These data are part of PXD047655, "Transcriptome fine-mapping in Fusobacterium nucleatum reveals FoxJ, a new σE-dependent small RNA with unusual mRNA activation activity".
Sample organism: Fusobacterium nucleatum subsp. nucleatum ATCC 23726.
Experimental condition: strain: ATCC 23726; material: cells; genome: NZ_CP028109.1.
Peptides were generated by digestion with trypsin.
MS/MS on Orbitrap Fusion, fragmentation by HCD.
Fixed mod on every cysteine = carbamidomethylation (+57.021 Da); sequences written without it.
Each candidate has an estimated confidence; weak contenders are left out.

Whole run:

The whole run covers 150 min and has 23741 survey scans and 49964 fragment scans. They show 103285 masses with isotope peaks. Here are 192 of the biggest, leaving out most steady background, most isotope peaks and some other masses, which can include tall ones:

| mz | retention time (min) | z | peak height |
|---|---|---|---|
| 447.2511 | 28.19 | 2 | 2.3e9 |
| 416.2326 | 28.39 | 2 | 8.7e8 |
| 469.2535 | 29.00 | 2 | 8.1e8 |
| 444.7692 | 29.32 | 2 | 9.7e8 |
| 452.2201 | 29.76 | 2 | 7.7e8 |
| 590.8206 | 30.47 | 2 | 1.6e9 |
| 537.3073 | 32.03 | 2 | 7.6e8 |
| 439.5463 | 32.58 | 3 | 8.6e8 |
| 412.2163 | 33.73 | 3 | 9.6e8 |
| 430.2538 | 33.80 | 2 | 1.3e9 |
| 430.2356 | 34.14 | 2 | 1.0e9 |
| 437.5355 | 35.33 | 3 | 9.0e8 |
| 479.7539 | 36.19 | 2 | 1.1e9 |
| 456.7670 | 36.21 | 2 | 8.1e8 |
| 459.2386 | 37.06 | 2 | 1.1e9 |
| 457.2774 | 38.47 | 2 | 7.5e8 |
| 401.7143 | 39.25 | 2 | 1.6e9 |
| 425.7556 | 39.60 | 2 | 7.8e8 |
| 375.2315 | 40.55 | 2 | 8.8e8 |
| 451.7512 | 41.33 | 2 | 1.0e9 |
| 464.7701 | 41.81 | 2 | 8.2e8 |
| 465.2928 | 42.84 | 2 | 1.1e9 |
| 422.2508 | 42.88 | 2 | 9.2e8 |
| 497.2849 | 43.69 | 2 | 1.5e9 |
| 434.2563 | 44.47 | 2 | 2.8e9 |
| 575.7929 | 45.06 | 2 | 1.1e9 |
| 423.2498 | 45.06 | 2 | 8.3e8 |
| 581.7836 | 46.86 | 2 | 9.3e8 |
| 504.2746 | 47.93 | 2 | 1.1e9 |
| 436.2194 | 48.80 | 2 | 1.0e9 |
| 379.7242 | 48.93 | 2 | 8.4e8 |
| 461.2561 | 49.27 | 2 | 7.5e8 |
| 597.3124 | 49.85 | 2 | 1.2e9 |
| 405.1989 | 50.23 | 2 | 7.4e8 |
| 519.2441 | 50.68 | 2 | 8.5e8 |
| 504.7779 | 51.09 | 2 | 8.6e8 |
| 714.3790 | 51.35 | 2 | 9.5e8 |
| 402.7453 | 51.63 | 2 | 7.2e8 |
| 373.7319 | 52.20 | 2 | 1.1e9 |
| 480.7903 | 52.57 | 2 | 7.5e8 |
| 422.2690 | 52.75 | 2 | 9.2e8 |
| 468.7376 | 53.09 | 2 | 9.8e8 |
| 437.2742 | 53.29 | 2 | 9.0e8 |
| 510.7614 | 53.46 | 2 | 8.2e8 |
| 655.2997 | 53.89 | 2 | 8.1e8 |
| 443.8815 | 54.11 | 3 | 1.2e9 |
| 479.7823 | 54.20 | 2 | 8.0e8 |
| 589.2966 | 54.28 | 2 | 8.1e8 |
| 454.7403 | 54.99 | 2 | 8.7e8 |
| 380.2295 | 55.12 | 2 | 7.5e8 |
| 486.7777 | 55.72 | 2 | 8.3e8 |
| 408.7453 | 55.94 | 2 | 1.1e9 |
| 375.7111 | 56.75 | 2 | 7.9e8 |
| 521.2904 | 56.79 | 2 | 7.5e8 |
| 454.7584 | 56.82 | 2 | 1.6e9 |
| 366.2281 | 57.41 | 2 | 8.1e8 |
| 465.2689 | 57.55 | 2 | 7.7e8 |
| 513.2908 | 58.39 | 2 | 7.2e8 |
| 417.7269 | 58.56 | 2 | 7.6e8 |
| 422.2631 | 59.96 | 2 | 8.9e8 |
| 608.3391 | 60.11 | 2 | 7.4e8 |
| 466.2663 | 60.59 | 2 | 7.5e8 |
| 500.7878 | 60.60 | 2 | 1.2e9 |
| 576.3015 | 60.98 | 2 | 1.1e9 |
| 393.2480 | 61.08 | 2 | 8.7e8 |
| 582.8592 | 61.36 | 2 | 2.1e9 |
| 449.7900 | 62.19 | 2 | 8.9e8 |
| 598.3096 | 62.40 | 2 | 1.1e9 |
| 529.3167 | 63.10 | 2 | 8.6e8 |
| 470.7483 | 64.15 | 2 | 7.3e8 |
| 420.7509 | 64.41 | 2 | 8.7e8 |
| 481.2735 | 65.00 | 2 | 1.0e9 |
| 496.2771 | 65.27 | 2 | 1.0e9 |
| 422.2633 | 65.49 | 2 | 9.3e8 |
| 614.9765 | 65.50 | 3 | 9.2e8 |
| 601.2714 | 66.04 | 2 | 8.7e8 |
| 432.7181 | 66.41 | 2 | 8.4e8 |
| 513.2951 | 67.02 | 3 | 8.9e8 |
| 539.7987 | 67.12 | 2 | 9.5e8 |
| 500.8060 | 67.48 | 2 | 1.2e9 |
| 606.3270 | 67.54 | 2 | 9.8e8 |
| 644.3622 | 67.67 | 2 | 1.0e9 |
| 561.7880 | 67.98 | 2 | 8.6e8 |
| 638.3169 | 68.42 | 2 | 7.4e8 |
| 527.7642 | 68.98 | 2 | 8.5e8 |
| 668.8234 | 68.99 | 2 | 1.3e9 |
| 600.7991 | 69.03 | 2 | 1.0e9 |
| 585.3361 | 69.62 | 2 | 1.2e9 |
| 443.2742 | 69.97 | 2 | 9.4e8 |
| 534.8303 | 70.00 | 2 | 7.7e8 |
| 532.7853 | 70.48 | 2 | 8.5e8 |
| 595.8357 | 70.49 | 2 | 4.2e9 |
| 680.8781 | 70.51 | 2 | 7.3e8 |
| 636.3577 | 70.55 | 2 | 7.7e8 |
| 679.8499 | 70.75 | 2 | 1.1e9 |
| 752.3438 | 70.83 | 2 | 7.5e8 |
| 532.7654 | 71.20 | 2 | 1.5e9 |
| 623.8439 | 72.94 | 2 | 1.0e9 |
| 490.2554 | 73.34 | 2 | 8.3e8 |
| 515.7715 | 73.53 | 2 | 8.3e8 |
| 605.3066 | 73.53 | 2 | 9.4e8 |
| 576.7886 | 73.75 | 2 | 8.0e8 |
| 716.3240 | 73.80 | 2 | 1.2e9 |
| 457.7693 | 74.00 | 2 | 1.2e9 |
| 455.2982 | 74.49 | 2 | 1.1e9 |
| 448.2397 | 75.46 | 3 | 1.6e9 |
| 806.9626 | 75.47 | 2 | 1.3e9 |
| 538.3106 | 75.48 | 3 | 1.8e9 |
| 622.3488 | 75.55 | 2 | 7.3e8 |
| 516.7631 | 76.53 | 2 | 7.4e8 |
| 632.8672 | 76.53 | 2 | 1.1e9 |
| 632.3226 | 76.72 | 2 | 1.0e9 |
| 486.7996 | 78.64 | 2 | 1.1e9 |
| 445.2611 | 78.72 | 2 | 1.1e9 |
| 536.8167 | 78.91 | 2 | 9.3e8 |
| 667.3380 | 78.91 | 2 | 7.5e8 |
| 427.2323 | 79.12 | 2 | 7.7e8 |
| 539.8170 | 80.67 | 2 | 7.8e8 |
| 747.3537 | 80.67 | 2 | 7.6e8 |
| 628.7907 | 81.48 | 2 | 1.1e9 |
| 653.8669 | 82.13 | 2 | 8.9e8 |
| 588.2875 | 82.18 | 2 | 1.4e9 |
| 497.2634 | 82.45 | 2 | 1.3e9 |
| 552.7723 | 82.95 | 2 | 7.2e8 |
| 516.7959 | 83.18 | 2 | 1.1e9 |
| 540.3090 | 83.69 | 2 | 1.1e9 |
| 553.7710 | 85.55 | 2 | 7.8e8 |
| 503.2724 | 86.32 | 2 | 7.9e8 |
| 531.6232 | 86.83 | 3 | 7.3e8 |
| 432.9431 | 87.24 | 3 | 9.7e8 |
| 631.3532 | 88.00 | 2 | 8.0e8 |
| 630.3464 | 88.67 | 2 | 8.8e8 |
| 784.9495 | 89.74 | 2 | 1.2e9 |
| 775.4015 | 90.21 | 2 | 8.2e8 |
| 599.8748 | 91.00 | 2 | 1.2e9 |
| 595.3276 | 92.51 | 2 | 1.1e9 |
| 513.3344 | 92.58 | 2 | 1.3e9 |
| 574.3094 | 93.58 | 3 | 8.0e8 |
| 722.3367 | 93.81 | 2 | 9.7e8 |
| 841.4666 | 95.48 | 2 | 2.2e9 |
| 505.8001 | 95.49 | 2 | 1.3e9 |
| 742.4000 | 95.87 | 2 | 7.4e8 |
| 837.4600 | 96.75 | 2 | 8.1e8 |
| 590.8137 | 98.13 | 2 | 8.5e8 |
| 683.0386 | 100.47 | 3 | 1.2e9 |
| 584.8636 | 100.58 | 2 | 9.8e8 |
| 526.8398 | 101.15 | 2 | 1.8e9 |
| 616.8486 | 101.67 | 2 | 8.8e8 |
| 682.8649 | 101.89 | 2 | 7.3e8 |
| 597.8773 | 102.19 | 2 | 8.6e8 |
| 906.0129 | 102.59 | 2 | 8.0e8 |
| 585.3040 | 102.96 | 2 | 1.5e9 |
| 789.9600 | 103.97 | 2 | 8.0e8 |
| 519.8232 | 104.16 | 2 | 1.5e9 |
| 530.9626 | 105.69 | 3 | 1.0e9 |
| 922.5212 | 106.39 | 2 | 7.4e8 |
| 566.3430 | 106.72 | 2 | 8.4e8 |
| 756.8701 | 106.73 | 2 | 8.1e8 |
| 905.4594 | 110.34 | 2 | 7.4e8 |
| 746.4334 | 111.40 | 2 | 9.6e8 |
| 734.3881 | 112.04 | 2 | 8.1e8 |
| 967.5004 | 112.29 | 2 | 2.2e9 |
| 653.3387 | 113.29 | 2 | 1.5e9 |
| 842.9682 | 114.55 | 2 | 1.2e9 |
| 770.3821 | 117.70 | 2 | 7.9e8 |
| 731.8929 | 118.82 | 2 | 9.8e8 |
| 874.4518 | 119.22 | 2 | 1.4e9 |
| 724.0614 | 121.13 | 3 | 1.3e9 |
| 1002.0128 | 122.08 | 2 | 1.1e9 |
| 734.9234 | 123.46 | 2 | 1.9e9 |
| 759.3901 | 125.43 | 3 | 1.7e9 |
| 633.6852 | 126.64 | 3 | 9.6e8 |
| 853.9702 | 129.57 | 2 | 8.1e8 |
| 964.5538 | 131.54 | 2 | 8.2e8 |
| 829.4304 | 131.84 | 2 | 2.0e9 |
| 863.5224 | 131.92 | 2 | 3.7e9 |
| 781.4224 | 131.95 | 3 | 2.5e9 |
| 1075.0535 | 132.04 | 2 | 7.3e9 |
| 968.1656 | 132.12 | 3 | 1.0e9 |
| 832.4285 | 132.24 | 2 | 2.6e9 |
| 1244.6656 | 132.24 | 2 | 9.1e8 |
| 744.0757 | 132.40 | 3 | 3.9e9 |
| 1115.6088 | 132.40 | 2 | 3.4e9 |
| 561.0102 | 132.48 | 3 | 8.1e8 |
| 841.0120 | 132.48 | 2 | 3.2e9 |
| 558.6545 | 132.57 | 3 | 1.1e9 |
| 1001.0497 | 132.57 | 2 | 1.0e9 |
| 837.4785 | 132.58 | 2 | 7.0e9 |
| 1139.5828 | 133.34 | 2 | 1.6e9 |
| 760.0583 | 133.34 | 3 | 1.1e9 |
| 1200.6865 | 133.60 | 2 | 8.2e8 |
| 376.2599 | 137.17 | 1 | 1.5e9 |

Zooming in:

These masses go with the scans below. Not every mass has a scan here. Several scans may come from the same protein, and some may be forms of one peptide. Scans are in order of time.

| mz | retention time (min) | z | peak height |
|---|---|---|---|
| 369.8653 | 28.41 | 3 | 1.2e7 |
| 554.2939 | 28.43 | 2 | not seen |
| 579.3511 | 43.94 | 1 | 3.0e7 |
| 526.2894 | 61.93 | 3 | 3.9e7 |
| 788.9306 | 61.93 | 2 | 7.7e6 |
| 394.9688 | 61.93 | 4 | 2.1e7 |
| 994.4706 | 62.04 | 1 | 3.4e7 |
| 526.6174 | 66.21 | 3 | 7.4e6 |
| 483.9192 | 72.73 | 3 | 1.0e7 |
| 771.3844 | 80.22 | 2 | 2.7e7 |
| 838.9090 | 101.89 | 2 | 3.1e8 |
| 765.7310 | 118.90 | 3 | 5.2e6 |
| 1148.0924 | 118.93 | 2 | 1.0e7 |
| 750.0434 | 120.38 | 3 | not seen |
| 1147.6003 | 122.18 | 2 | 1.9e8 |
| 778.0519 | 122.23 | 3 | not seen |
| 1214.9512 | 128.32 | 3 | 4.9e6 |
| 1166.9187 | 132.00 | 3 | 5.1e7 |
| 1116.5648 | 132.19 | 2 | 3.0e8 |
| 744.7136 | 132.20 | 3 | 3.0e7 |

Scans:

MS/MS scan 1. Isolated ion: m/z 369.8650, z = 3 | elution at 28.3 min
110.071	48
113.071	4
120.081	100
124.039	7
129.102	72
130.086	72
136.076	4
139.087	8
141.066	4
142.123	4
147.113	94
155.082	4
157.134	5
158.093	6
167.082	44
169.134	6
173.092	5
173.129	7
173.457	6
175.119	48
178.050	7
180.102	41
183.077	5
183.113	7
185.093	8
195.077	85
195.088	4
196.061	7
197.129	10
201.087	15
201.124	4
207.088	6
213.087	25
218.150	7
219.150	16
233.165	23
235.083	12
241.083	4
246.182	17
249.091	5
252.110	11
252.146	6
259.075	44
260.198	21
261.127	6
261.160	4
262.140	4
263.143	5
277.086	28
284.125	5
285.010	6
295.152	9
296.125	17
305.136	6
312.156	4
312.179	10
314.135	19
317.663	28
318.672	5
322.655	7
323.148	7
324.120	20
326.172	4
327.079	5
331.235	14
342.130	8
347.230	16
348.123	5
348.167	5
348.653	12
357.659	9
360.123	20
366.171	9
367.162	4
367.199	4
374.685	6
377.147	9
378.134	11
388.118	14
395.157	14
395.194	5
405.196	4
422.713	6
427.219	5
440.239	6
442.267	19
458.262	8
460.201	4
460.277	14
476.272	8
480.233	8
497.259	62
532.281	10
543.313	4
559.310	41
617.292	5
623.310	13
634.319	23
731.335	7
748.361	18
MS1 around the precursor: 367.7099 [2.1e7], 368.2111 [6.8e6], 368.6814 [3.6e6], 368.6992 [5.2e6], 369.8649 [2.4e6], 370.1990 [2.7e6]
Interpretation: VFLNHGQHR, confident
From: 2-hydroxyglutaryl-CoA dehydratase D-component (hgdB, D5RC19)
Peak annotations: immonium H = 110.071, immonium F = 120.081, y1-NH3 = 158.093, y1 = 175.119, a2 = 219.150, y2-NH3 = 295.152, y2 = 312.179, y5^2 = 317.663, int(HGQ) = 323.148, y6-NH3^2 = 366.171, y6^2 = 374.685, y7-NH3^2 = 422.713, y3 = 440.239, y4-NH3 = 480.233, y4 = 497.259, y5-NH3 = 617.292, y5 = 634.319, y6-NH3 = 731.335, y6 = 748.361

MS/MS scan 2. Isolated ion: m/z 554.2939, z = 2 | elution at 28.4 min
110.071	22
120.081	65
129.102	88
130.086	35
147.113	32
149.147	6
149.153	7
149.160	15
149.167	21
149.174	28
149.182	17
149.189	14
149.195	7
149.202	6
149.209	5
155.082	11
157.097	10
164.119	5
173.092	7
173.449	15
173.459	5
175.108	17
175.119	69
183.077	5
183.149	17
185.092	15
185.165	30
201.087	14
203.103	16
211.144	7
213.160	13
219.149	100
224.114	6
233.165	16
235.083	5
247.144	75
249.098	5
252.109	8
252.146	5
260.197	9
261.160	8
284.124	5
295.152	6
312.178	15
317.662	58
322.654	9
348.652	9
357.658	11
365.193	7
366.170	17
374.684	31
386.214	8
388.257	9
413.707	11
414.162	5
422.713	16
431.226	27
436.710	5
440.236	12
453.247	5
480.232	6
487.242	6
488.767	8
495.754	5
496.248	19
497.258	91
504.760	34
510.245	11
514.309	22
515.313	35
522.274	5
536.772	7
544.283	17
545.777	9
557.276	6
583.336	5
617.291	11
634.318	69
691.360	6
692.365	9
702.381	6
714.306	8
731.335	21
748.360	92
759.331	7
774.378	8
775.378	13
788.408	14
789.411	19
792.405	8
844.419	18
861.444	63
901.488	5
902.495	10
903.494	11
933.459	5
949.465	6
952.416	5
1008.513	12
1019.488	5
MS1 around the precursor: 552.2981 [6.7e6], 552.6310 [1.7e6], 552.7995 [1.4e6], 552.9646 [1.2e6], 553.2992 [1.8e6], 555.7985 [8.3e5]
The same neutral mass as scan 1, in a different charge state and at about the same time. Recurring here: scan 1's y1, y2, y3, y4, y5, y5^2, y6 and y6^2.
Interpretation: VFLNHGQHR, confident
From: 2-hydroxyglutaryl-CoA dehydratase D-component (hgdB, D5RC19)
Peak annotations: immonium H = 110.071, immonium F = 120.081, y1 = 175.119, a2 = 219.149, int(NH-CO) = 224.114, int(FL-CO) = 233.165, b2 = 247.144, int(NH) = 252.109, int(FL) = 261.160, y2-NH3 = 295.152, y2 = 312.178, y5^2 = 317.662, int(LNH) = 365.193, y6-NH3^2 = 366.170, y6^2 = 374.684, y7-NH3^2 = 422.713, y7^2 = 431.226, y3 = 440.236, y4-NH3 = 480.232, y8-NH3^2 = 496.248, y4 = 497.258, y8^2 = 504.760, prec-NH3^2 = 545.777, y5-NH3 = 617.291, y5 = 634.318, y6-NH3 = 731.335, y6 = 748.360, y7-NH3 = 844.419, y7 = 861.444, y8 = 1008.513

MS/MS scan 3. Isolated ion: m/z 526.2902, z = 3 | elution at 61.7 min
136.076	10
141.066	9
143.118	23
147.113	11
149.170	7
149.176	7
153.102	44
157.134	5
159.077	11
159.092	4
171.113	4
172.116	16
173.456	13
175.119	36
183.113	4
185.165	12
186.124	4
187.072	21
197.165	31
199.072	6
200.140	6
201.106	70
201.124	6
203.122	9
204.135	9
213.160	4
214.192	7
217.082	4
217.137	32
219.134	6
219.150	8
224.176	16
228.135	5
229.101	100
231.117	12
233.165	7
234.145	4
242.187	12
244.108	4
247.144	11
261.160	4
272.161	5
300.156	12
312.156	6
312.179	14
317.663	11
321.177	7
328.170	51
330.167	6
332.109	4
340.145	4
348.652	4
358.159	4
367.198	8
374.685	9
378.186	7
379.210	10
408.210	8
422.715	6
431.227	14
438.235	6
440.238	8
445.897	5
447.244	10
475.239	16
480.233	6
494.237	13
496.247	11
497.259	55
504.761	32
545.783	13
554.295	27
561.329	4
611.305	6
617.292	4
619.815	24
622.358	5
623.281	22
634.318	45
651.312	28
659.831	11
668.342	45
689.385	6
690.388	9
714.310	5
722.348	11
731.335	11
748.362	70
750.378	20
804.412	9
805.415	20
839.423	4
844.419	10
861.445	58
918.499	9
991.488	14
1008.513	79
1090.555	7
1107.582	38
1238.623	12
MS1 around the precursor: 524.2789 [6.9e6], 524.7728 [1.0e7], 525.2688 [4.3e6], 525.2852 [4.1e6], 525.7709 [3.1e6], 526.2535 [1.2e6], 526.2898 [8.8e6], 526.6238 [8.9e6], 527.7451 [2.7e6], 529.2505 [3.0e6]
Relative to scan 2, this peptide measures about 469.28 Da heavier. Recurring here: that scan's y5, y5^2, y6, y6^2, y7, y7^2, y8 and y8^2.
Interpretation: KIPMVFLNHGQHR, confident
From: 2-hydroxyglutaryl-CoA dehydratase D-component (hgdB, D5RC19)
Peak annotations: y1 = 175.119, int(LN-CO) = 200.140, int(PM-CO) = 201.106, int(MV-CO) = 203.122, a2 = 214.192, int(VF-CO) = 219.150, b2-H2O = 224.176, int(LN) = 228.135, int(PM) = 229.101, int(MV) = 231.117, int(FL-CO) = 233.165, b2 = 242.187, int(VF) = 247.144, int(FL) = 261.160, y2 = 312.179, y5^2 = 317.663, int(PMV) = 328.170, y6^2 = 374.685, int(MVF) = 378.186, y7-NH3^2 = 422.715, y7^2 = 431.227, y3 = 440.238, y11^3 = 445.897, int(PMVF) = 475.239, y4-NH3 = 480.233, y8-NH3^2 = 496.247, y4 = 497.259, y8^2 = 504.761, y9-NH3^2 = 545.783, y9^2 = 554.295, y10-NH3^2 = 611.305, y5-NH3 = 617.292, y10^2 = 619.815, y5 = 634.318, y11-NH3^2 = 659.831, y11^2 = 668.342, y6-NH3 = 731.335, y6 = 748.362, y7-NH3 = 844.419, y7 = 861.445, y8-NH3 = 991.488, y8 = 1008.513, y9-NH3 = 1090.555, y9 = 1107.582, y10 = 1238.623

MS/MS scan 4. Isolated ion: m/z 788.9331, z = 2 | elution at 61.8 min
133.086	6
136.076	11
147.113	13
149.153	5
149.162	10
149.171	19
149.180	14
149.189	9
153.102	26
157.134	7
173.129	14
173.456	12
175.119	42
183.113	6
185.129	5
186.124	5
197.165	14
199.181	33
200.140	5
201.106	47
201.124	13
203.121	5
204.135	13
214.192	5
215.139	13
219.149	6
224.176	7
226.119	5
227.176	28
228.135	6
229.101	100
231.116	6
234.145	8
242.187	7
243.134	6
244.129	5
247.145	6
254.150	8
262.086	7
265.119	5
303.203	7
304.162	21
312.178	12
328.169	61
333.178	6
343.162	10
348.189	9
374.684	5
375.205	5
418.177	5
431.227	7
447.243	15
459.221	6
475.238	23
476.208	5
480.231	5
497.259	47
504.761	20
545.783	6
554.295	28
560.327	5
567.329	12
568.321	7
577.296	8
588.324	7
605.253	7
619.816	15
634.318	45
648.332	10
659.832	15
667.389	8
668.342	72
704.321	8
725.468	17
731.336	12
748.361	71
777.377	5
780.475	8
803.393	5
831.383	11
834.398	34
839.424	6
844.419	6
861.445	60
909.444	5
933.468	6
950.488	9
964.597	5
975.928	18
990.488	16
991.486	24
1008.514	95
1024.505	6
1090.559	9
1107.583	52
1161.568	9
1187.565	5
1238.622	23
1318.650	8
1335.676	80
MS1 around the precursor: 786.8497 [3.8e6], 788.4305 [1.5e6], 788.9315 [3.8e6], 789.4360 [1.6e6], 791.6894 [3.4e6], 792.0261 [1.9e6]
The same neutral mass as scan 3, in a different charge state and at about the same time. Recurring here: scan 3's y7^2, y8, y8^2, y9, y9^2, y10, y10^2 and y11^2.
Interpretation: KIPMVFLNHGQHR, confident
From: 2-hydroxyglutaryl-CoA dehydratase D-component (hgdB, D5RC19)
Peak annotations: y1 = 175.119, int(LN-CO) = 200.140, int(PM-CO) = 201.106, int(MV-CO) = 203.121, a2 = 214.192, int(VF-CO) = 219.149, b2-H2O = 224.176, int(LN) = 228.135, int(PM) = 229.101, int(MV) = 231.116, b2 = 242.187, int(VF) = 247.145, y2 = 312.178, int(PMV) = 328.169, y6^2 = 374.684, int(FLN) = 375.205, y7^2 = 431.227, int(PMVF) = 475.238, y4-NH3 = 480.231, y4 = 497.259, y8^2 = 504.761, y9-NH3^2 = 545.783, y9^2 = 554.295, int(PMVFL) = 588.324, y10^2 = 619.816, y5 = 634.318, y11-NH3^2 = 659.832, y11^2 = 668.342, y6-NH3 = 731.336, y6 = 748.361, y7-NH3 = 844.419, y7 = 861.445, y8-NH3 = 991.486, y8 = 1008.514, y9-NH3 = 1090.559, y9 = 1107.583, y10 = 1238.622, y11-NH3 = 1318.650, y11 = 1335.676

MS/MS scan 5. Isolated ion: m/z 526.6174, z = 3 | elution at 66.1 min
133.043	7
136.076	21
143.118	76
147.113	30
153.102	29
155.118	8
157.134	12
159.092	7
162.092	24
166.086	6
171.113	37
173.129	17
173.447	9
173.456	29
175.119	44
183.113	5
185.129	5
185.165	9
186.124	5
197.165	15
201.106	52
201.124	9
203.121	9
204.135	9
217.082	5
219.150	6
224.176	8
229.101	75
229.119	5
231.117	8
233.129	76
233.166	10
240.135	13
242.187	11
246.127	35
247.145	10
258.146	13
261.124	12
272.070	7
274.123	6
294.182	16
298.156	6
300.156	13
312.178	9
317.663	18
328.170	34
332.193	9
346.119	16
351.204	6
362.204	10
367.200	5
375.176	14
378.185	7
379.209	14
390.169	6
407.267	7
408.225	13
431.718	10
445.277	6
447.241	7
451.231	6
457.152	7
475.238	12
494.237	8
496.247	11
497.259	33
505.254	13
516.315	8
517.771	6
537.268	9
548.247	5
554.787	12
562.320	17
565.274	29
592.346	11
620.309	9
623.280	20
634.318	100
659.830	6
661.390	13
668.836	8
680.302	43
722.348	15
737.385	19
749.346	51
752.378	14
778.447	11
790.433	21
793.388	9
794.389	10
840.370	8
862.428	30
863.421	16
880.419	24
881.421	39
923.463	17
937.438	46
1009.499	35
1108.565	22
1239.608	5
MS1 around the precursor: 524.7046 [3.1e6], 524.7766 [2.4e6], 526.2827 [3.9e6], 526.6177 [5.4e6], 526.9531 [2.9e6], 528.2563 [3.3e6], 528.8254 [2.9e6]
Against scan 4, this peptide measures about 0.98 Da heavier. Recurring here: that scan's b2, y1, y2, y4 and y5. Shifted by that mass, divided by the ion's charge: that scan's y6 to 749.346, y6^2 to 375.176, y7 to 862.428, y7^2 to 431.718, y8 to 1009.499.
Interpretation: KIPMVFLN[Deamidated]HGQHR, confident
From: 2-hydroxyglutaryl-CoA dehydratase D-component (hgdB, D5RC19)
Peak annotations: y1 = 175.119, b2-H2O = 224.176, b2 = 242.187, y2 = 312.178, y5^2 = 317.663, int(PMV) = 328.170, y6^2 = 375.176, int(MVF) = 378.185, y7^2 = 431.718, int(PMVF) = 475.238, y4 = 497.259, y8^2 = 505.254, y9^2 = 554.787, y10^2 = 620.309, y5 = 634.318, y11^2 = 668.836, y6 = 749.346, y7 = 862.428, y8 = 1009.499, y9 = 1108.565, y10 = 1239.608

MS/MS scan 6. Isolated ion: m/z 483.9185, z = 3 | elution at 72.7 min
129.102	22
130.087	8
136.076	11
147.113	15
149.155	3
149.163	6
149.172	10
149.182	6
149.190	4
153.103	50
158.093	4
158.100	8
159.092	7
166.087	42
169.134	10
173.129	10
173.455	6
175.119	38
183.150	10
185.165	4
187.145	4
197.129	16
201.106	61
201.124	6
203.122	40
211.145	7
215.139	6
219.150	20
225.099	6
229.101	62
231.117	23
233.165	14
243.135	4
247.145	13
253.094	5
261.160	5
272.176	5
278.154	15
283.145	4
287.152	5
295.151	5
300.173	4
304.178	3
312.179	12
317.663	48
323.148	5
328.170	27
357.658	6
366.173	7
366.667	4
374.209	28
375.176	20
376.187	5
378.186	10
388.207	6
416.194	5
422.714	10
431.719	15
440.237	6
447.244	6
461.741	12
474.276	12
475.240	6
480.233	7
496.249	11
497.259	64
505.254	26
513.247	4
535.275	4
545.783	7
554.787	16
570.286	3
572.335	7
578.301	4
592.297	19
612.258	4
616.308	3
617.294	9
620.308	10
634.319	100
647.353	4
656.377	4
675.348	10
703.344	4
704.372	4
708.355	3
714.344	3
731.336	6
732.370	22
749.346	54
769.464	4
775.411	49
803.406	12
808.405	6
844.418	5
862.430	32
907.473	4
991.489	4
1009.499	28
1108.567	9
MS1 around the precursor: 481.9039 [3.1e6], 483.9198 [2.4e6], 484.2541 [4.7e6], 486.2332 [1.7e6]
Against scan 5, this peptide measures about 128.10 Da lighter. Recurring here: scan 5's y6^2, y7, y7^2, y8, y8^2, y9, y9^2 and y10^2.
Interpretation: IPMVFLN[Deamidated]HGQHR, confident
From: 2-hydroxyglutaryl-CoA dehydratase D-component (hgdB, D5RC19)
Peak annotations: y1-NH3 = 158.093, y1 = 175.119, a2 = 183.150, b2 = 211.145, y2-NH3 = 295.151, y2 = 312.179, y5^2 = 317.663, int(HGQ) = 323.148, int(PMV) = 328.170, y6-NH3^2 = 366.667, y6^2 = 375.176, int(FLN[Deamidated]) = 376.187, int(MVF) = 378.186, y7^2 = 431.719, y3 = 440.237, int(PMVF) = 475.240, y4-NH3 = 480.233, y4 = 497.259, y8^2 = 505.254, int(FLN[Deamidated]H) = 513.247, y9^2 = 554.787, y5-NH3 = 617.294, y10^2 = 620.308, y5 = 634.319, y6 = 749.346, y7 = 862.430, y8 = 1009.499, y9 = 1108.567

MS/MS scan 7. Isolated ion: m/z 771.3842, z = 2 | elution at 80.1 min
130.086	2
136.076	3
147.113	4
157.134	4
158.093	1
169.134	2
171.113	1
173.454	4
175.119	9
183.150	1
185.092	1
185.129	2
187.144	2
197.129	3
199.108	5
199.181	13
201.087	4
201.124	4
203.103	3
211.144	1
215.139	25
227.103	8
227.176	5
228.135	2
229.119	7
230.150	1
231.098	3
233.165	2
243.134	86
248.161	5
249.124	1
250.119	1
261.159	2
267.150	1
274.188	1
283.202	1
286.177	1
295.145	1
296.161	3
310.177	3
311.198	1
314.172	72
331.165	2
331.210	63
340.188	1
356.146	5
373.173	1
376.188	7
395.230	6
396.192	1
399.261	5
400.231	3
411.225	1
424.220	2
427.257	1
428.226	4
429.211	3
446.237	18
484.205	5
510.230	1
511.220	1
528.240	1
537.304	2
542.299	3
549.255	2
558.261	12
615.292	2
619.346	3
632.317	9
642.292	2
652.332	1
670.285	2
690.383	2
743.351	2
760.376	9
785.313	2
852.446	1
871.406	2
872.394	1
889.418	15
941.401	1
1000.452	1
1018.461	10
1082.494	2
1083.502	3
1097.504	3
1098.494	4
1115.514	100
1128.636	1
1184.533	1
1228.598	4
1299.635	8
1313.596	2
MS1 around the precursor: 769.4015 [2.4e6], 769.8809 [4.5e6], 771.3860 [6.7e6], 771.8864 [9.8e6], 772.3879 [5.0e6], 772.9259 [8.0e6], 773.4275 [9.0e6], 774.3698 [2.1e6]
Interpretation: LEALPEEQWDGVR, confident
From: 2-hydroxyglutaryl-CoA dehydratase D-component (hgdB, D5RC19)
Peak annotations: int(AL-CO) = 157.134, y1-NH3 = 158.093, y1 = 175.119, int(LP-CO) = 183.150, int(AL) = 185.129, int(PE-CO) = 199.108, int(EA) = 201.087, int(LP) = 211.144, a2 = 215.139, int(PE) = 227.103, b2 = 243.134, y2 = 274.188, a3 = 286.177, b3-H2O = 296.161, b3 = 314.172, y3 = 331.210, int(LPE) = 340.188, int(PEE) = 356.146, a4 = 399.261, int(EALP) = 411.225, b4 = 427.257, y4-H2O = 428.226, y4-NH3 = 429.211, y4 = 446.237, int(PEEQ) = 484.205, y9-H2O^2 = 549.255, y9^2 = 558.261, y5-NH3 = 615.292, y5 = 632.317, int(PEEQW) = 670.285, y6-NH3 = 743.351, y6 = 760.376, int(PEEQWD) = 785.313, y7-H2O = 871.406, y7-NH3 = 872.394, y7 = 889.418, y8-H2O = 1000.452, y8 = 1018.461, y9-H2O = 1097.504, y9-NH3 = 1098.494, y9 = 1115.514, y10 = 1228.598, y11 = 1299.635

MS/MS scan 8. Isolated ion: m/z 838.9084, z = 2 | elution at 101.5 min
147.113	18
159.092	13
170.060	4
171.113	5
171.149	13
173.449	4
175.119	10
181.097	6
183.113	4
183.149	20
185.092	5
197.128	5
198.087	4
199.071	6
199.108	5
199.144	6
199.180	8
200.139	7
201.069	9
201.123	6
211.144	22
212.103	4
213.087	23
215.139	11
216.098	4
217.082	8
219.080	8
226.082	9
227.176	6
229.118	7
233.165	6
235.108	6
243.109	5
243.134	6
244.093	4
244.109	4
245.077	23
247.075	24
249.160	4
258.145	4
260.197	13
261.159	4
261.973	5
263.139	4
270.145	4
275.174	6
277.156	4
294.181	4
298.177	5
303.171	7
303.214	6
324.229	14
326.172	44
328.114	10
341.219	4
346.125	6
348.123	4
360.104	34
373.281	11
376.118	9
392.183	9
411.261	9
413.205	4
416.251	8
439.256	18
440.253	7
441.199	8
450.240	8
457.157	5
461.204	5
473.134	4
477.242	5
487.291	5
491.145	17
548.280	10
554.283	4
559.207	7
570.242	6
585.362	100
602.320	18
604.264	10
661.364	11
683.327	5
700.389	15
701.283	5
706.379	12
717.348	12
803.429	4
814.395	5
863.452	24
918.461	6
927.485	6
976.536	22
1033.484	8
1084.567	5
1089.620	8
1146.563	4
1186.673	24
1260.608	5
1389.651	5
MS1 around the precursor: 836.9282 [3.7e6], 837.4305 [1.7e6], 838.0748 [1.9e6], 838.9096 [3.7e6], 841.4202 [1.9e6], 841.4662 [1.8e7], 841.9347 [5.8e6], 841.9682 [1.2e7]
Interpretation: MDEDPLLYDPDIIK, confident
From: 2-hydroxyglutaryl-CoA dehydratase D-component (hgdB, D5RC19)
Peak annotations: y1 = 147.113, a2 = 219.080, b2 = 247.075, y2 = 260.197, int(PLL) = 324.229, int(DPL) = 326.172, int(DPD) = 328.114, a3 = 348.123, int(DED) = 360.104, y3 = 373.281, b3 = 376.118, int(LYD) = 392.183, int(DPLL) = 439.256, int(DPDI) = 441.199, int(DEDP) = 457.157, b4-H2O = 473.134, int(PLLY) = 487.291, b4 = 491.145, y5 = 585.362, int(PLLYD) = 602.320, y6 = 700.389, b6 = 701.283, y7 = 863.452, y8 = 976.536, y9 = 1089.620, y10 = 1186.673

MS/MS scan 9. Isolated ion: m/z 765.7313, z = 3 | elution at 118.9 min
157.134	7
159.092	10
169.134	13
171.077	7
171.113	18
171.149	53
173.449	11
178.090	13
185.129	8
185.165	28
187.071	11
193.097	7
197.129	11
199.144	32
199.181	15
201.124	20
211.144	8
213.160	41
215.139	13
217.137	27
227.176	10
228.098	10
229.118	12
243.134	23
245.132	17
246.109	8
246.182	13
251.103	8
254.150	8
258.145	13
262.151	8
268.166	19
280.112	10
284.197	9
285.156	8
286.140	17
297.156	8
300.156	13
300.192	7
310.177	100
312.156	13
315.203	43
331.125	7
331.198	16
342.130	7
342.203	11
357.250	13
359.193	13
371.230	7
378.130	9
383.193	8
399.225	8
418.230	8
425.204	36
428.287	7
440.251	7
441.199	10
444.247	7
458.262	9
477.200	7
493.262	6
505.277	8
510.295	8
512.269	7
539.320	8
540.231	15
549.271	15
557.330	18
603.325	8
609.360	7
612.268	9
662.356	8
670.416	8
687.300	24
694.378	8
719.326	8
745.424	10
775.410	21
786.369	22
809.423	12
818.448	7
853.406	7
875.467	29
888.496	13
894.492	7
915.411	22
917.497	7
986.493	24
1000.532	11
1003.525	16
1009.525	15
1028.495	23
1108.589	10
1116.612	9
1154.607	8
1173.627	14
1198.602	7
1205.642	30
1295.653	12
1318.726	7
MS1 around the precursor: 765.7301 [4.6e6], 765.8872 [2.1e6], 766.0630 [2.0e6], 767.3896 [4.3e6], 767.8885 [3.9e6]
Interpretation: VVTSGIITDNPGLLEVFDN[Deamidated]YK, confident
From: 2-hydroxyglutaryl-CoA dehydratase D-component (hgdB, D5RC19)
Peak annotations: a2 = 171.149, b2 = 199.144, int(TSG-H2O) = 228.098, int(TSG) = 246.109, int(SGI) = 258.145, int(PGL) = 268.166, int(GII) = 284.197, b3 = 300.192, y2 = 310.177, int(TDN) = 331.125, int(LEV) = 342.203, int(TSGI) = 359.193, int(SGII) = 371.230, int(FDN[Deamidated]) = 378.130, y3 = 425.204, b5 = 444.247, int(VFDN[Deamidated]) = 477.200, int(PGLLE) = 510.295, b6-H2O = 539.320, y4 = 540.231, b6 = 557.330, int(PGLLEV) = 609.360, b7 = 670.416, y5 = 687.300, y6 = 786.369, y7 = 915.411, b10 = 1000.532, y8 = 1028.495, b12 = 1154.607, y10 = 1198.602, y11 = 1295.653

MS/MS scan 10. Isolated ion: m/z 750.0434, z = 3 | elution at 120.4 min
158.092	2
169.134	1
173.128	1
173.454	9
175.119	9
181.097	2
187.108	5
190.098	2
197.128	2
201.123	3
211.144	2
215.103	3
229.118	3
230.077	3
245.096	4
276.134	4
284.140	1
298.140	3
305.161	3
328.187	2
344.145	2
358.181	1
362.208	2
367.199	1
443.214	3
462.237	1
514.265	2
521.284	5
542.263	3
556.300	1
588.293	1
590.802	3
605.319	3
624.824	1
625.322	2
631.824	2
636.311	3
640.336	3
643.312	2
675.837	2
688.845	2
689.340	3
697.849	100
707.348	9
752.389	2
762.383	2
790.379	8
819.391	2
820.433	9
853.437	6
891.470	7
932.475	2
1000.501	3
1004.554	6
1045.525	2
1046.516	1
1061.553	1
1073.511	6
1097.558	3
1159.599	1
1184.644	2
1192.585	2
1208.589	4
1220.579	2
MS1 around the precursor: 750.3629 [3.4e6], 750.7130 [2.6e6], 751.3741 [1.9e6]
Interpretation: VDIDLSIEDPM[Oxidation]LALADQFAR, confident
From: 2-hydroxyglutaryl-CoA dehydratase D-component (hgdB, D5RC19)
Peak annotations: y1-NH3 = 158.092, y1 = 175.119, a2 = 187.108, b2 = 215.103, b3 = 328.187, int(DID) = 344.145, int(PM[Oxidation]L) = 358.181, b4 = 443.214, y4 = 521.284, b5 = 556.300, y11^2 = 624.824, b6-H2O = 625.322, y5 = 636.311, y6-H2O = 689.340, y6 = 707.348, y7 = 820.433, y8 = 891.470, y9 = 1004.554, y11-CH4SO = 1184.644

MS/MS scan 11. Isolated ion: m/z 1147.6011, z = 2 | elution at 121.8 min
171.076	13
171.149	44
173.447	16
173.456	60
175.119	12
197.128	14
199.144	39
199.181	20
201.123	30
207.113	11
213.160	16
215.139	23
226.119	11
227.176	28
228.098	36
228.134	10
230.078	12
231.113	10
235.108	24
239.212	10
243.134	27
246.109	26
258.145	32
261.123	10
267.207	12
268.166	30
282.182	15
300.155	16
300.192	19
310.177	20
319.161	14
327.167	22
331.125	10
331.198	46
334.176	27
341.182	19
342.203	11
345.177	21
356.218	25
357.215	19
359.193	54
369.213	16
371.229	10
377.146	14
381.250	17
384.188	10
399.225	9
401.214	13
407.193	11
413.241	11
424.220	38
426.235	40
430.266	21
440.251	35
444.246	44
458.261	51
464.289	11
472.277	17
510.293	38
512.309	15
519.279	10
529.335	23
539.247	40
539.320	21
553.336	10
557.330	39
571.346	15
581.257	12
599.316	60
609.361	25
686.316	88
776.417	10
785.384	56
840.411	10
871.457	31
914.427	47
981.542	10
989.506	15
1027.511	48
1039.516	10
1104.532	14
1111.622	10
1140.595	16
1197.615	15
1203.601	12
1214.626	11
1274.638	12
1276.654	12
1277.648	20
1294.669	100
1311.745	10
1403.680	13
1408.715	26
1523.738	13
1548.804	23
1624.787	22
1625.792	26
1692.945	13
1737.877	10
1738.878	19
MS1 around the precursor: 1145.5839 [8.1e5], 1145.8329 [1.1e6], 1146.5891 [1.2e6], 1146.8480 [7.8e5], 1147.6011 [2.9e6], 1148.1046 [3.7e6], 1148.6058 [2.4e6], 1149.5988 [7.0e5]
Relative to scan 9, the neutral mass is about 0.98 Da lighter. The peaks in common include that scan's b2, b3, b5, b6 and y2. Moved by the same mass: scan 9's y3 to 424.220, y4 to 539.247, y5 to 686.316, y6 to 785.384, y7 to 914.427.
Interpretation: VVTSGIITDNPGLLEVFDNYK, confident
From: 2-hydroxyglutaryl-CoA dehydratase D-component (hgdB, D5RC19)
Peak annotations: a2 = 171.149, int(IT-H2O) = 197.128, b2 = 199.144, int(II-CO) = 199.181, int(VT) = 201.123, int(IT) = 215.139, int(II) = 227.176, int(TSG-H2O) = 228.098, int(DN) = 230.078, int(LE) = 243.134, int(TSG) = 246.109, int(SGI) = 258.145, int(PGL) = 268.166, b3-H2O = 282.182, b3 = 300.192, y2 = 310.177, int(TDN) = 331.125, int(LEV) = 342.203, int(VTSG) = 345.177, int(LLE) = 356.218, int(TSGI) = 359.193, b4-H2O = 369.213, int(SGII) = 371.229, int(FDN) = 377.146, int(PGLL) = 381.250, y3-NH3 = 407.193, int(GLLE) = 413.241, y3 = 424.220, b5-H2O = 426.235, b5 = 444.246, int(PGLLE) = 510.293, a6 = 529.335, y4 = 539.247, b6-H2O = 539.320, b6 = 557.330, y10^2 = 599.316, int(PGLLEV) = 609.361, y5 = 686.316, y6 = 785.384, y7 = 914.427, y8 = 1027.511, y9 = 1140.595, y10 = 1197.615, y11-H2O = 1276.654, y11-NH3 = 1277.648, y11 = 1294.669, y12 = 1408.715, y13 = 1523.738, y14 = 1624.787, y14 13C = 1625.792, y15 = 1737.877, y15 13C = 1738.878

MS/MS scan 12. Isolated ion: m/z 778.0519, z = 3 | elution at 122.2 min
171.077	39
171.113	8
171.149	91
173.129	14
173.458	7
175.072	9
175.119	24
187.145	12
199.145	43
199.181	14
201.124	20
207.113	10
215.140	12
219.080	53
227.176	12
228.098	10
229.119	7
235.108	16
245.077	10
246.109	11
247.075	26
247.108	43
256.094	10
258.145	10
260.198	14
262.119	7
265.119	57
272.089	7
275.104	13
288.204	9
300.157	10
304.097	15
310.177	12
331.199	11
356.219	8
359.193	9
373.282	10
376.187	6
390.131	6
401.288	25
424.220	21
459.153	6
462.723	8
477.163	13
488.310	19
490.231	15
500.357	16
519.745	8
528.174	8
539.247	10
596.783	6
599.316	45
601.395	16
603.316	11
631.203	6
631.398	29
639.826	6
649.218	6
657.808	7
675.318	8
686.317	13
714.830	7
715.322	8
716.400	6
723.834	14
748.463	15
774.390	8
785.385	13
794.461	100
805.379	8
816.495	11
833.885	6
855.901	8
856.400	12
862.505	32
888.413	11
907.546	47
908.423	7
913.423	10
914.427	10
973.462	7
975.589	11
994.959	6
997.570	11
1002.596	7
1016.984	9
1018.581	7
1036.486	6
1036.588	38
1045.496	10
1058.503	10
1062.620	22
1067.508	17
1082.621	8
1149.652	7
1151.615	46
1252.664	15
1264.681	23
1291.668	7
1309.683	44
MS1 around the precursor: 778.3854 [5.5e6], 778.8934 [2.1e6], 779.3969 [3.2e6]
Relative to scan 11, the neutral mass is about 37.95 Da heavier. Shared peaks include scan 11's b2, y2, y3, y4, y5, y6, y7 and y10^2.
Interpretation: VVTSGIITDNPGLLEVFDNYK with a calcium ion in place of two protons (+37.947 Da) (unlocalised), fairly confident
From: 2-hydroxyglutaryl-CoA dehydratase D-component (hgdB, D5RC19)
Peak annotations: a2 = 171.149, b2 = 199.145, y2 = 310.177, y3 = 424.220, y4 = 539.247, y10^2 = 599.316, y5 = 686.317, y6 = 785.385, y15^2 = 888.413, y7 = 914.427, y17^2 = 973.462, y18^2 = 1016.984, y19-H2O^2 = 1058.503, y19^2 = 1067.508

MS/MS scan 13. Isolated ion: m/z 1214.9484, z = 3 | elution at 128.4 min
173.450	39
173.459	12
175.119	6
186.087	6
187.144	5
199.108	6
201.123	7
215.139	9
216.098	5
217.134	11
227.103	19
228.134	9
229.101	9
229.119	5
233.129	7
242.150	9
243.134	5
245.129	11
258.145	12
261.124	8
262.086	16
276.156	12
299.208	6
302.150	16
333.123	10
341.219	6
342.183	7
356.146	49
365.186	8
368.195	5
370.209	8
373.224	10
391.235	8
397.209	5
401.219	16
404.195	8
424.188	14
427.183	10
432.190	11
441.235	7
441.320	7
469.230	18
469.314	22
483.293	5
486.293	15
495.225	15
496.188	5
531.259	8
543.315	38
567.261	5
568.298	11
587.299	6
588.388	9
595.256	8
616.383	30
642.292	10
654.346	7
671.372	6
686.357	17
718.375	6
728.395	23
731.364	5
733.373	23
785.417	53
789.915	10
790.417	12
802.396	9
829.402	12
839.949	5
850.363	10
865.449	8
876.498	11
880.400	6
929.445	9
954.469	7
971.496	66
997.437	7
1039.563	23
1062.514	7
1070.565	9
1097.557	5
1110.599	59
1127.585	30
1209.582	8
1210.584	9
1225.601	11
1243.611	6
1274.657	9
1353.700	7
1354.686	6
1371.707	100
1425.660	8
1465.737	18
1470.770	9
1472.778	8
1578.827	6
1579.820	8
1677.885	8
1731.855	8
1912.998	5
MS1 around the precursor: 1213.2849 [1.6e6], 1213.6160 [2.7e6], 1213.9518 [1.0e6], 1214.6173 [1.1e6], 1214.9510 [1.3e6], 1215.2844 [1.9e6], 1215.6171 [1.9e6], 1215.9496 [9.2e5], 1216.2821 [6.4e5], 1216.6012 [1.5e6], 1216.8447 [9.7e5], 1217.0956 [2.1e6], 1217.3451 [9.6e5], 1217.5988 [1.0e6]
Interpretation: KAVGIFPYYAPEEIVYAGGM[Oxidation]VPFGVWGGQGPIEK, confident
From: 2-hydroxyglutaryl-CoA dehydratase D-component (hgdB, D5RC19)
Peak annotations: int(GQ) = 186.087, int(PE-CO) = 199.108, int(EI-CO) = 215.139, int(FP-CO) = 217.134, int(PE) = 227.103, int(AVG) = 228.134, int(PY-CO) = 233.129, int(EI) = 243.134, int(FP) = 245.129, y2-H2O = 258.145, int(PY) = 261.124, int(GGM[Oxidation]) = 262.086, y2 = 276.156, b3 = 299.208, int(PFG) = 302.150, int(AGGM[Oxidation]) = 333.123, int(AVGI) = 341.219, int(PEE) = 356.146, int(GPIE) = 397.209, int(VPFG) = 401.219, int(PYY) = 424.188, int(APEE) = 427.183, a5 = 441.320, int(PEEI) = 469.230, b5 = 469.314, y4 = 486.293, int(PYYA) = 495.225, y5 = 543.315, int(PEEIV) = 568.298, int(PFGVW) = 587.299, a6 = 588.388, b6 = 616.383, y6-NH3 = 654.346, y6 = 671.372, y13^2 = 686.357, y7 = 728.395, int(PEEIVY) = 731.364, b13^2 = 733.373, y8 = 785.417, b14^2 = 789.915, b14^2 13C = 790.417, y16-NH3^2 = 829.402, b8 = 876.498, y9-NH3 = 954.469, y9 = 971.496, b9 = 1039.563, y10 = 1070.565, b10 = 1110.599, y11 = 1127.585, y12 = 1274.657, y13-H2O = 1353.700, y13-NH3 = 1354.686, y13 = 1371.707, b13 = 1465.737, y14 = 1470.770, b14 = 1578.827, b14 13C = 1579.820, b15 = 1677.885, y17 = 1731.855

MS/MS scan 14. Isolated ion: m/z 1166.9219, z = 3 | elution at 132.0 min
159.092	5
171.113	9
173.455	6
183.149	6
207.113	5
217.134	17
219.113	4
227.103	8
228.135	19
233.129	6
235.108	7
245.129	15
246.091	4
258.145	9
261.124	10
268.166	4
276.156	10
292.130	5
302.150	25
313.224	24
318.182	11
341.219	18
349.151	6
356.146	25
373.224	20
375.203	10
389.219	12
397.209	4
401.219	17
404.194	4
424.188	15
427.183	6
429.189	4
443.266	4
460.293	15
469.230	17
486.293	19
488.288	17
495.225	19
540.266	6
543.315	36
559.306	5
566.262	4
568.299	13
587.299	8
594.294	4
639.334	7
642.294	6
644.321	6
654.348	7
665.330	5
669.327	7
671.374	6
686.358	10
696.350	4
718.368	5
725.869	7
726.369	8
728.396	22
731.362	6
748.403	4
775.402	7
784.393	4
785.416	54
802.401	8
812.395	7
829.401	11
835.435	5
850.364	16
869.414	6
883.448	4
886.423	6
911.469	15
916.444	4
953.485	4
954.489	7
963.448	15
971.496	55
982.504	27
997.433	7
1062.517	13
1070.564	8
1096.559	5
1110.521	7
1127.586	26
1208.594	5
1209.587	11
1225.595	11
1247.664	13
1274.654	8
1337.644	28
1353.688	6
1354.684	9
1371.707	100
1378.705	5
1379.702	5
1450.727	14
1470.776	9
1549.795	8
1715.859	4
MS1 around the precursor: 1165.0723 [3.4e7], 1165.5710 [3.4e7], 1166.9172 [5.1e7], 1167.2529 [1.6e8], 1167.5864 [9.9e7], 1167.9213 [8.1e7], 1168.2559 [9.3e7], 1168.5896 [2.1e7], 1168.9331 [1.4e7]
Compared with scan 13, the neutral mass is about 144.08 Da lighter. The peaks in common include that scan's y8, y9, y10, y11, y12, y13, y13^2 and y14.
Interpretation: AVGIFPYYAPEEIVYAGGMVPFGVWGGQGPIEK, confident
From: 2-hydroxyglutaryl-CoA dehydratase D-component (hgdB, D5RC19)
Peak annotations: immonium W = 159.092, b2 = 171.113, int(YA-CO) = 207.113, int(FP-CO) = 217.134, int(PE) = 227.103, b3 = 228.135, int(PY-CO) = 233.129, int(YA) = 235.108, int(FP) = 245.129, int(GGM) = 246.091, y2-H2O = 258.145, int(PY) = 261.124, int(GPI) = 268.166, y2 = 276.156, int(YAG) = 292.130, int(PFG) = 302.150, a4 = 313.224, int(GIF) = 318.182, b4 = 341.219, int(YAGG) = 349.151, int(PEE) = 356.146, int(GPIE) = 397.209, int(VPFG) = 401.219, int(PYY) = 424.188, int(APEE) = 427.183, int(WGGQ) = 429.189, a5 = 460.293, int(PEEI) = 469.230, y4 = 486.293, b5 = 488.288, int(PYYA) = 495.225, y5 = 543.315, int(PEEIV) = 568.299, int(PFGVW) = 587.299, int(PFGVWG) = 644.321, y6-NH3 = 654.348, y6 = 671.374, y13^2 = 686.358, y7 = 728.396, int(PEEIVY) = 731.362, b7 = 748.403, y8 = 785.416, b8 = 911.469, y9-H2O = 953.485, y9 = 971.496, b9 = 982.504, y10 = 1070.564, y11 = 1127.586, b11 = 1208.594, y12 = 1274.654, b12 = 1337.644, y13-H2O = 1353.688, y13-NH3 = 1354.684, y13 = 1371.707, b13 = 1450.727, y14 = 1470.776, b14 = 1549.795, y17 = 1715.859

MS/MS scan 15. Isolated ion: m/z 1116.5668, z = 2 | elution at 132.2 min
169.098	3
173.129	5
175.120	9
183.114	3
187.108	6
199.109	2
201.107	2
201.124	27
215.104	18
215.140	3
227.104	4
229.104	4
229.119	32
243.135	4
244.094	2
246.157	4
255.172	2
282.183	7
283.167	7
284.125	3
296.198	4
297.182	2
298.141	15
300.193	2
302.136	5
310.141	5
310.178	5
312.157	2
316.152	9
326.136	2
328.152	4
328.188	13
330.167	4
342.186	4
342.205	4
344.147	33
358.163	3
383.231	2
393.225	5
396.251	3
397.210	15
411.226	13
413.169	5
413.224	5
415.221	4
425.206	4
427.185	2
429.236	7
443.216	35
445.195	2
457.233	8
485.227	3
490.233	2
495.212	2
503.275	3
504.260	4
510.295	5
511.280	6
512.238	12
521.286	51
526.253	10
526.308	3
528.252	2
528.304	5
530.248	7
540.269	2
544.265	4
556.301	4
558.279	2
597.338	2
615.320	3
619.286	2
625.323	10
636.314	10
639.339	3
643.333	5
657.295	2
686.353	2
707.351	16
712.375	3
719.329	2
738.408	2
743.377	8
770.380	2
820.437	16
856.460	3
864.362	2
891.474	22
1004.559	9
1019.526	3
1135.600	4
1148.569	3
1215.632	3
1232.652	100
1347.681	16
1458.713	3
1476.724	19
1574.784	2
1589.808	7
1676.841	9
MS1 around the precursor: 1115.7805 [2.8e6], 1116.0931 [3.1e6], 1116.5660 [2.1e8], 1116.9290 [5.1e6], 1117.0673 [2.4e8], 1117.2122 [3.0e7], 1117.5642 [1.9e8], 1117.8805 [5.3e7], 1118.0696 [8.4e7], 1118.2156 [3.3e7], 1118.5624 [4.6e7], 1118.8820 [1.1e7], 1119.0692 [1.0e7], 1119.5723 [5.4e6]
Compared with scan 10, the neutral mass is about 15.99 Da lighter. Shared peaks include scan 10's b5, y1, y4, y5, y6, y7, y8 and y9.
Interpretation: VDIDLSIEDPMLALADQFAR, confident
From: 2-hydroxyglutaryl-CoA dehydratase D-component (hgdB, D5RC19)
Peak annotations: int(LS-CO) = 173.129, y1 = 175.120, int(LS-H2O) = 183.114, a2 = 187.108, int(PM-CO) = 201.107, int(LS) = 201.124, b2 = 215.104, int(IE-CO) = 215.140, int(PM) = 229.104, int(DI) = 229.119, int(IE) = 243.135, int(DQ) = 244.094, y2 = 246.157, int(DLS-H2O) = 298.141, a3 = 300.193, b3-H2O = 310.178, int(SIE-H2O) = 312.157, int(DLS) = 316.152, b3 = 328.188, int(SIE) = 330.167, int(PML) = 342.186, int(IDL) = 342.205, int(DID) = 344.147, int(IED) = 358.163, y3 = 393.225, int(PMLA) = 413.224, a4 = 415.221, b4-H2O = 425.206, int(IDLS) = 429.236, b4 = 443.216, int(SIED) = 445.195, int(DIDL) = 457.233, y4-H2O = 503.275, y4-NH3 = 504.260, y4 = 521.286, int(PMLAL) = 526.308, a5 = 528.304, b5 = 556.301, y5-NH3 = 619.286, b6-H2O = 625.323, y5 = 636.314, b6 = 643.333, y6 = 707.351, b7-H2O = 738.408, y7 = 820.437, y8 = 891.474, y9 = 1004.559, y10 = 1135.600, y11-NH3 = 1215.632, y11 = 1232.652, y12 = 1347.681, y13-H2O = 1458.713, y13 = 1476.724, y14 = 1589.808, y15 = 1676.841

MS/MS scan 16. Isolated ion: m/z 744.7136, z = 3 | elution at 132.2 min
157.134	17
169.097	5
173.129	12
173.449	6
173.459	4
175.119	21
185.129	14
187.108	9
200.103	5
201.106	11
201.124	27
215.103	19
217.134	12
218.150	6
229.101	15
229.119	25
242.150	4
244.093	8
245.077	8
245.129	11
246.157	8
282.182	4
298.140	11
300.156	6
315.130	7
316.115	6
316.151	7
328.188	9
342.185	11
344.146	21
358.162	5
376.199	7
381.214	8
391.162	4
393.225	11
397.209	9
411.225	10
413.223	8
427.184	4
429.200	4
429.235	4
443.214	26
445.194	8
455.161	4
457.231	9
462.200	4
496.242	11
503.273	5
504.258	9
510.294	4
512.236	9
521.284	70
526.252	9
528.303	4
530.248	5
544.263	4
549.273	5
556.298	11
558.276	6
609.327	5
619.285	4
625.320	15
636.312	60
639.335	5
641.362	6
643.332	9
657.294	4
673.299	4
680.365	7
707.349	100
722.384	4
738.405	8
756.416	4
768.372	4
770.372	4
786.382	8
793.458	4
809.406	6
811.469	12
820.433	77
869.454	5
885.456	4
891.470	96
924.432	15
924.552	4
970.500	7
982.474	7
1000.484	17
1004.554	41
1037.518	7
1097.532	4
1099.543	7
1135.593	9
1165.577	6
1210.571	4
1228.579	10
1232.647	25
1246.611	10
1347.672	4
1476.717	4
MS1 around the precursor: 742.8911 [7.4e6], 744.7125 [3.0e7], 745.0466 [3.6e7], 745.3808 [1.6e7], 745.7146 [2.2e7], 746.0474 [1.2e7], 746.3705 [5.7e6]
Same neutral mass as scan 15, at another charge and at about the same time. Shared peaks include that scan's y6, y7, y8, y9, y10, y11, y12 and y13.
Interpretation: VDIDLSIEDPMLALADQFAR, confident
From: 2-hydroxyglutaryl-CoA dehydratase D-component (hgdB, D5RC19)
Peak annotations: int(LA-CO) = 157.134, int(LS-CO) = 173.129, y1 = 175.119, int(LA) = 185.129, a2 = 187.108, int(PM-CO) = 201.106, int(LS) = 201.124, b2 = 215.103, int(PM) = 229.101, int(DI) = 229.119, int(DQ) = 244.093, int(ED) = 245.077, y2 = 246.157, int(DLS-H2O) = 298.140, int(LAD) = 300.156, int(ADQ) = 315.130, int(DLS) = 316.151, b3 = 328.188, int(PML) = 342.185, int(DID) = 344.146, int(IED) = 358.162, y3-NH3 = 376.199, int(DQF) = 391.162, y3 = 393.225, int(PMLA) = 413.223, int(IDLS) = 429.235, b4 = 443.214, int(SIED) = 445.194, int(DIDL) = 457.231, int(ADQF) = 462.200, y4-H2O = 503.273, y4-NH3 = 504.258, y4 = 521.284, a5 = 528.303, b5 = 556.298, y5-NH3 = 619.285, b6-H2O = 625.320, y5 = 636.312, b6 = 643.332, y6 = 707.349, b7-H2O = 738.405, b7 = 756.416, y7 = 820.433, b8 = 885.456, y8 = 891.470, b9-H2O = 982.474, b9 = 1000.484, y9 = 1004.554, b10 = 1097.532, y10 = 1135.593, b11-H2O = 1210.571, b11 = 1228.579, y11 = 1232.647, y12 = 1347.672, y13 = 1476.717
Likely co-fragmented peptide: IGIASQALGIAAGALDEAINYAK (3+, m/z 744.07): y2 = 218.150, y3 = 381.214, b7 = 641.362, b9 = 811.469, b10 = 924.552

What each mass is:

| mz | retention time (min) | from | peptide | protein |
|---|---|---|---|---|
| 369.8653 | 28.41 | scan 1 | VFLNHGQHR | hgdB |
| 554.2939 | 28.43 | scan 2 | VFLNHGQHR | hgdB |
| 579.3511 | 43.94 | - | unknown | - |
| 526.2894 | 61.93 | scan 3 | KIPMVFLNHGQHR | hgdB |
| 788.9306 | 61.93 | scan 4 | KIPMVFLNHGQHR | hgdB |
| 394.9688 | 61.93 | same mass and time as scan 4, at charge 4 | KIPMVFLNHGQHR | hgdB |
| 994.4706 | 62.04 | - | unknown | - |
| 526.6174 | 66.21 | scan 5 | KIPMVFLN[Deamidated]HGQHR | hgdB |
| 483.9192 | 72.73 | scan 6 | IPMVFLN[Deamidated]HGQHR | hgdB |
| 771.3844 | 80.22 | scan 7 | LEALPEEQWDGVR | hgdB |
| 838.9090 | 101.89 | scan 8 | MDEDPLLYDPDIIK | hgdB |
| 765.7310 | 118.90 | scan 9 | VVTSGIITDNPGLLEVFDN[Deamidated]YK | hgdB |
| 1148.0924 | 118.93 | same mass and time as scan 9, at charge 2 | VVTSGIITDNPGLLEVFDN[Deamidated]YK | hgdB |
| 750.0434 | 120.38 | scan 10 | VDIDLSIEDPM[Oxidation]LALADQFAR | hgdB |
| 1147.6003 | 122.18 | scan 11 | VVTSGIITDNPGLLEVFDNYK | hgdB |
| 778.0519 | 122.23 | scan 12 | VVTSGIITDNPGLLEVFDNYK with a calcium ion in place of two protons (+37.947 Da) (unlocalised) | hgdB |
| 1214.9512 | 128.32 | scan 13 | KAVGIFPYYAPEEIVYAGGM[Oxidation]VPFGVWGGQGPIEK | hgdB |
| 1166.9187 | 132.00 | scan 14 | AVGIFPYYAPEEIVYAGGMVPFGVWGGQGPIEK | hgdB |
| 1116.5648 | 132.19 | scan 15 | VDIDLSIEDPMLALADQFAR | hgdB |
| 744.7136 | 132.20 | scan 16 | VDIDLSIEDPMLALADQFAR | hgdB |

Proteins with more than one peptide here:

- Scans 1, 2, 3, 4, 5, 6, 7, 8, 9, 10, 11, 12, 13, 14, 15 and 16: 9 peptides of 2-hydroxyglutaryl-CoA dehydratase D-component (hgdB, D5RC19). These scans cover residues 31-64, 118-130, 222-255 and 272-305 of its 382 residues.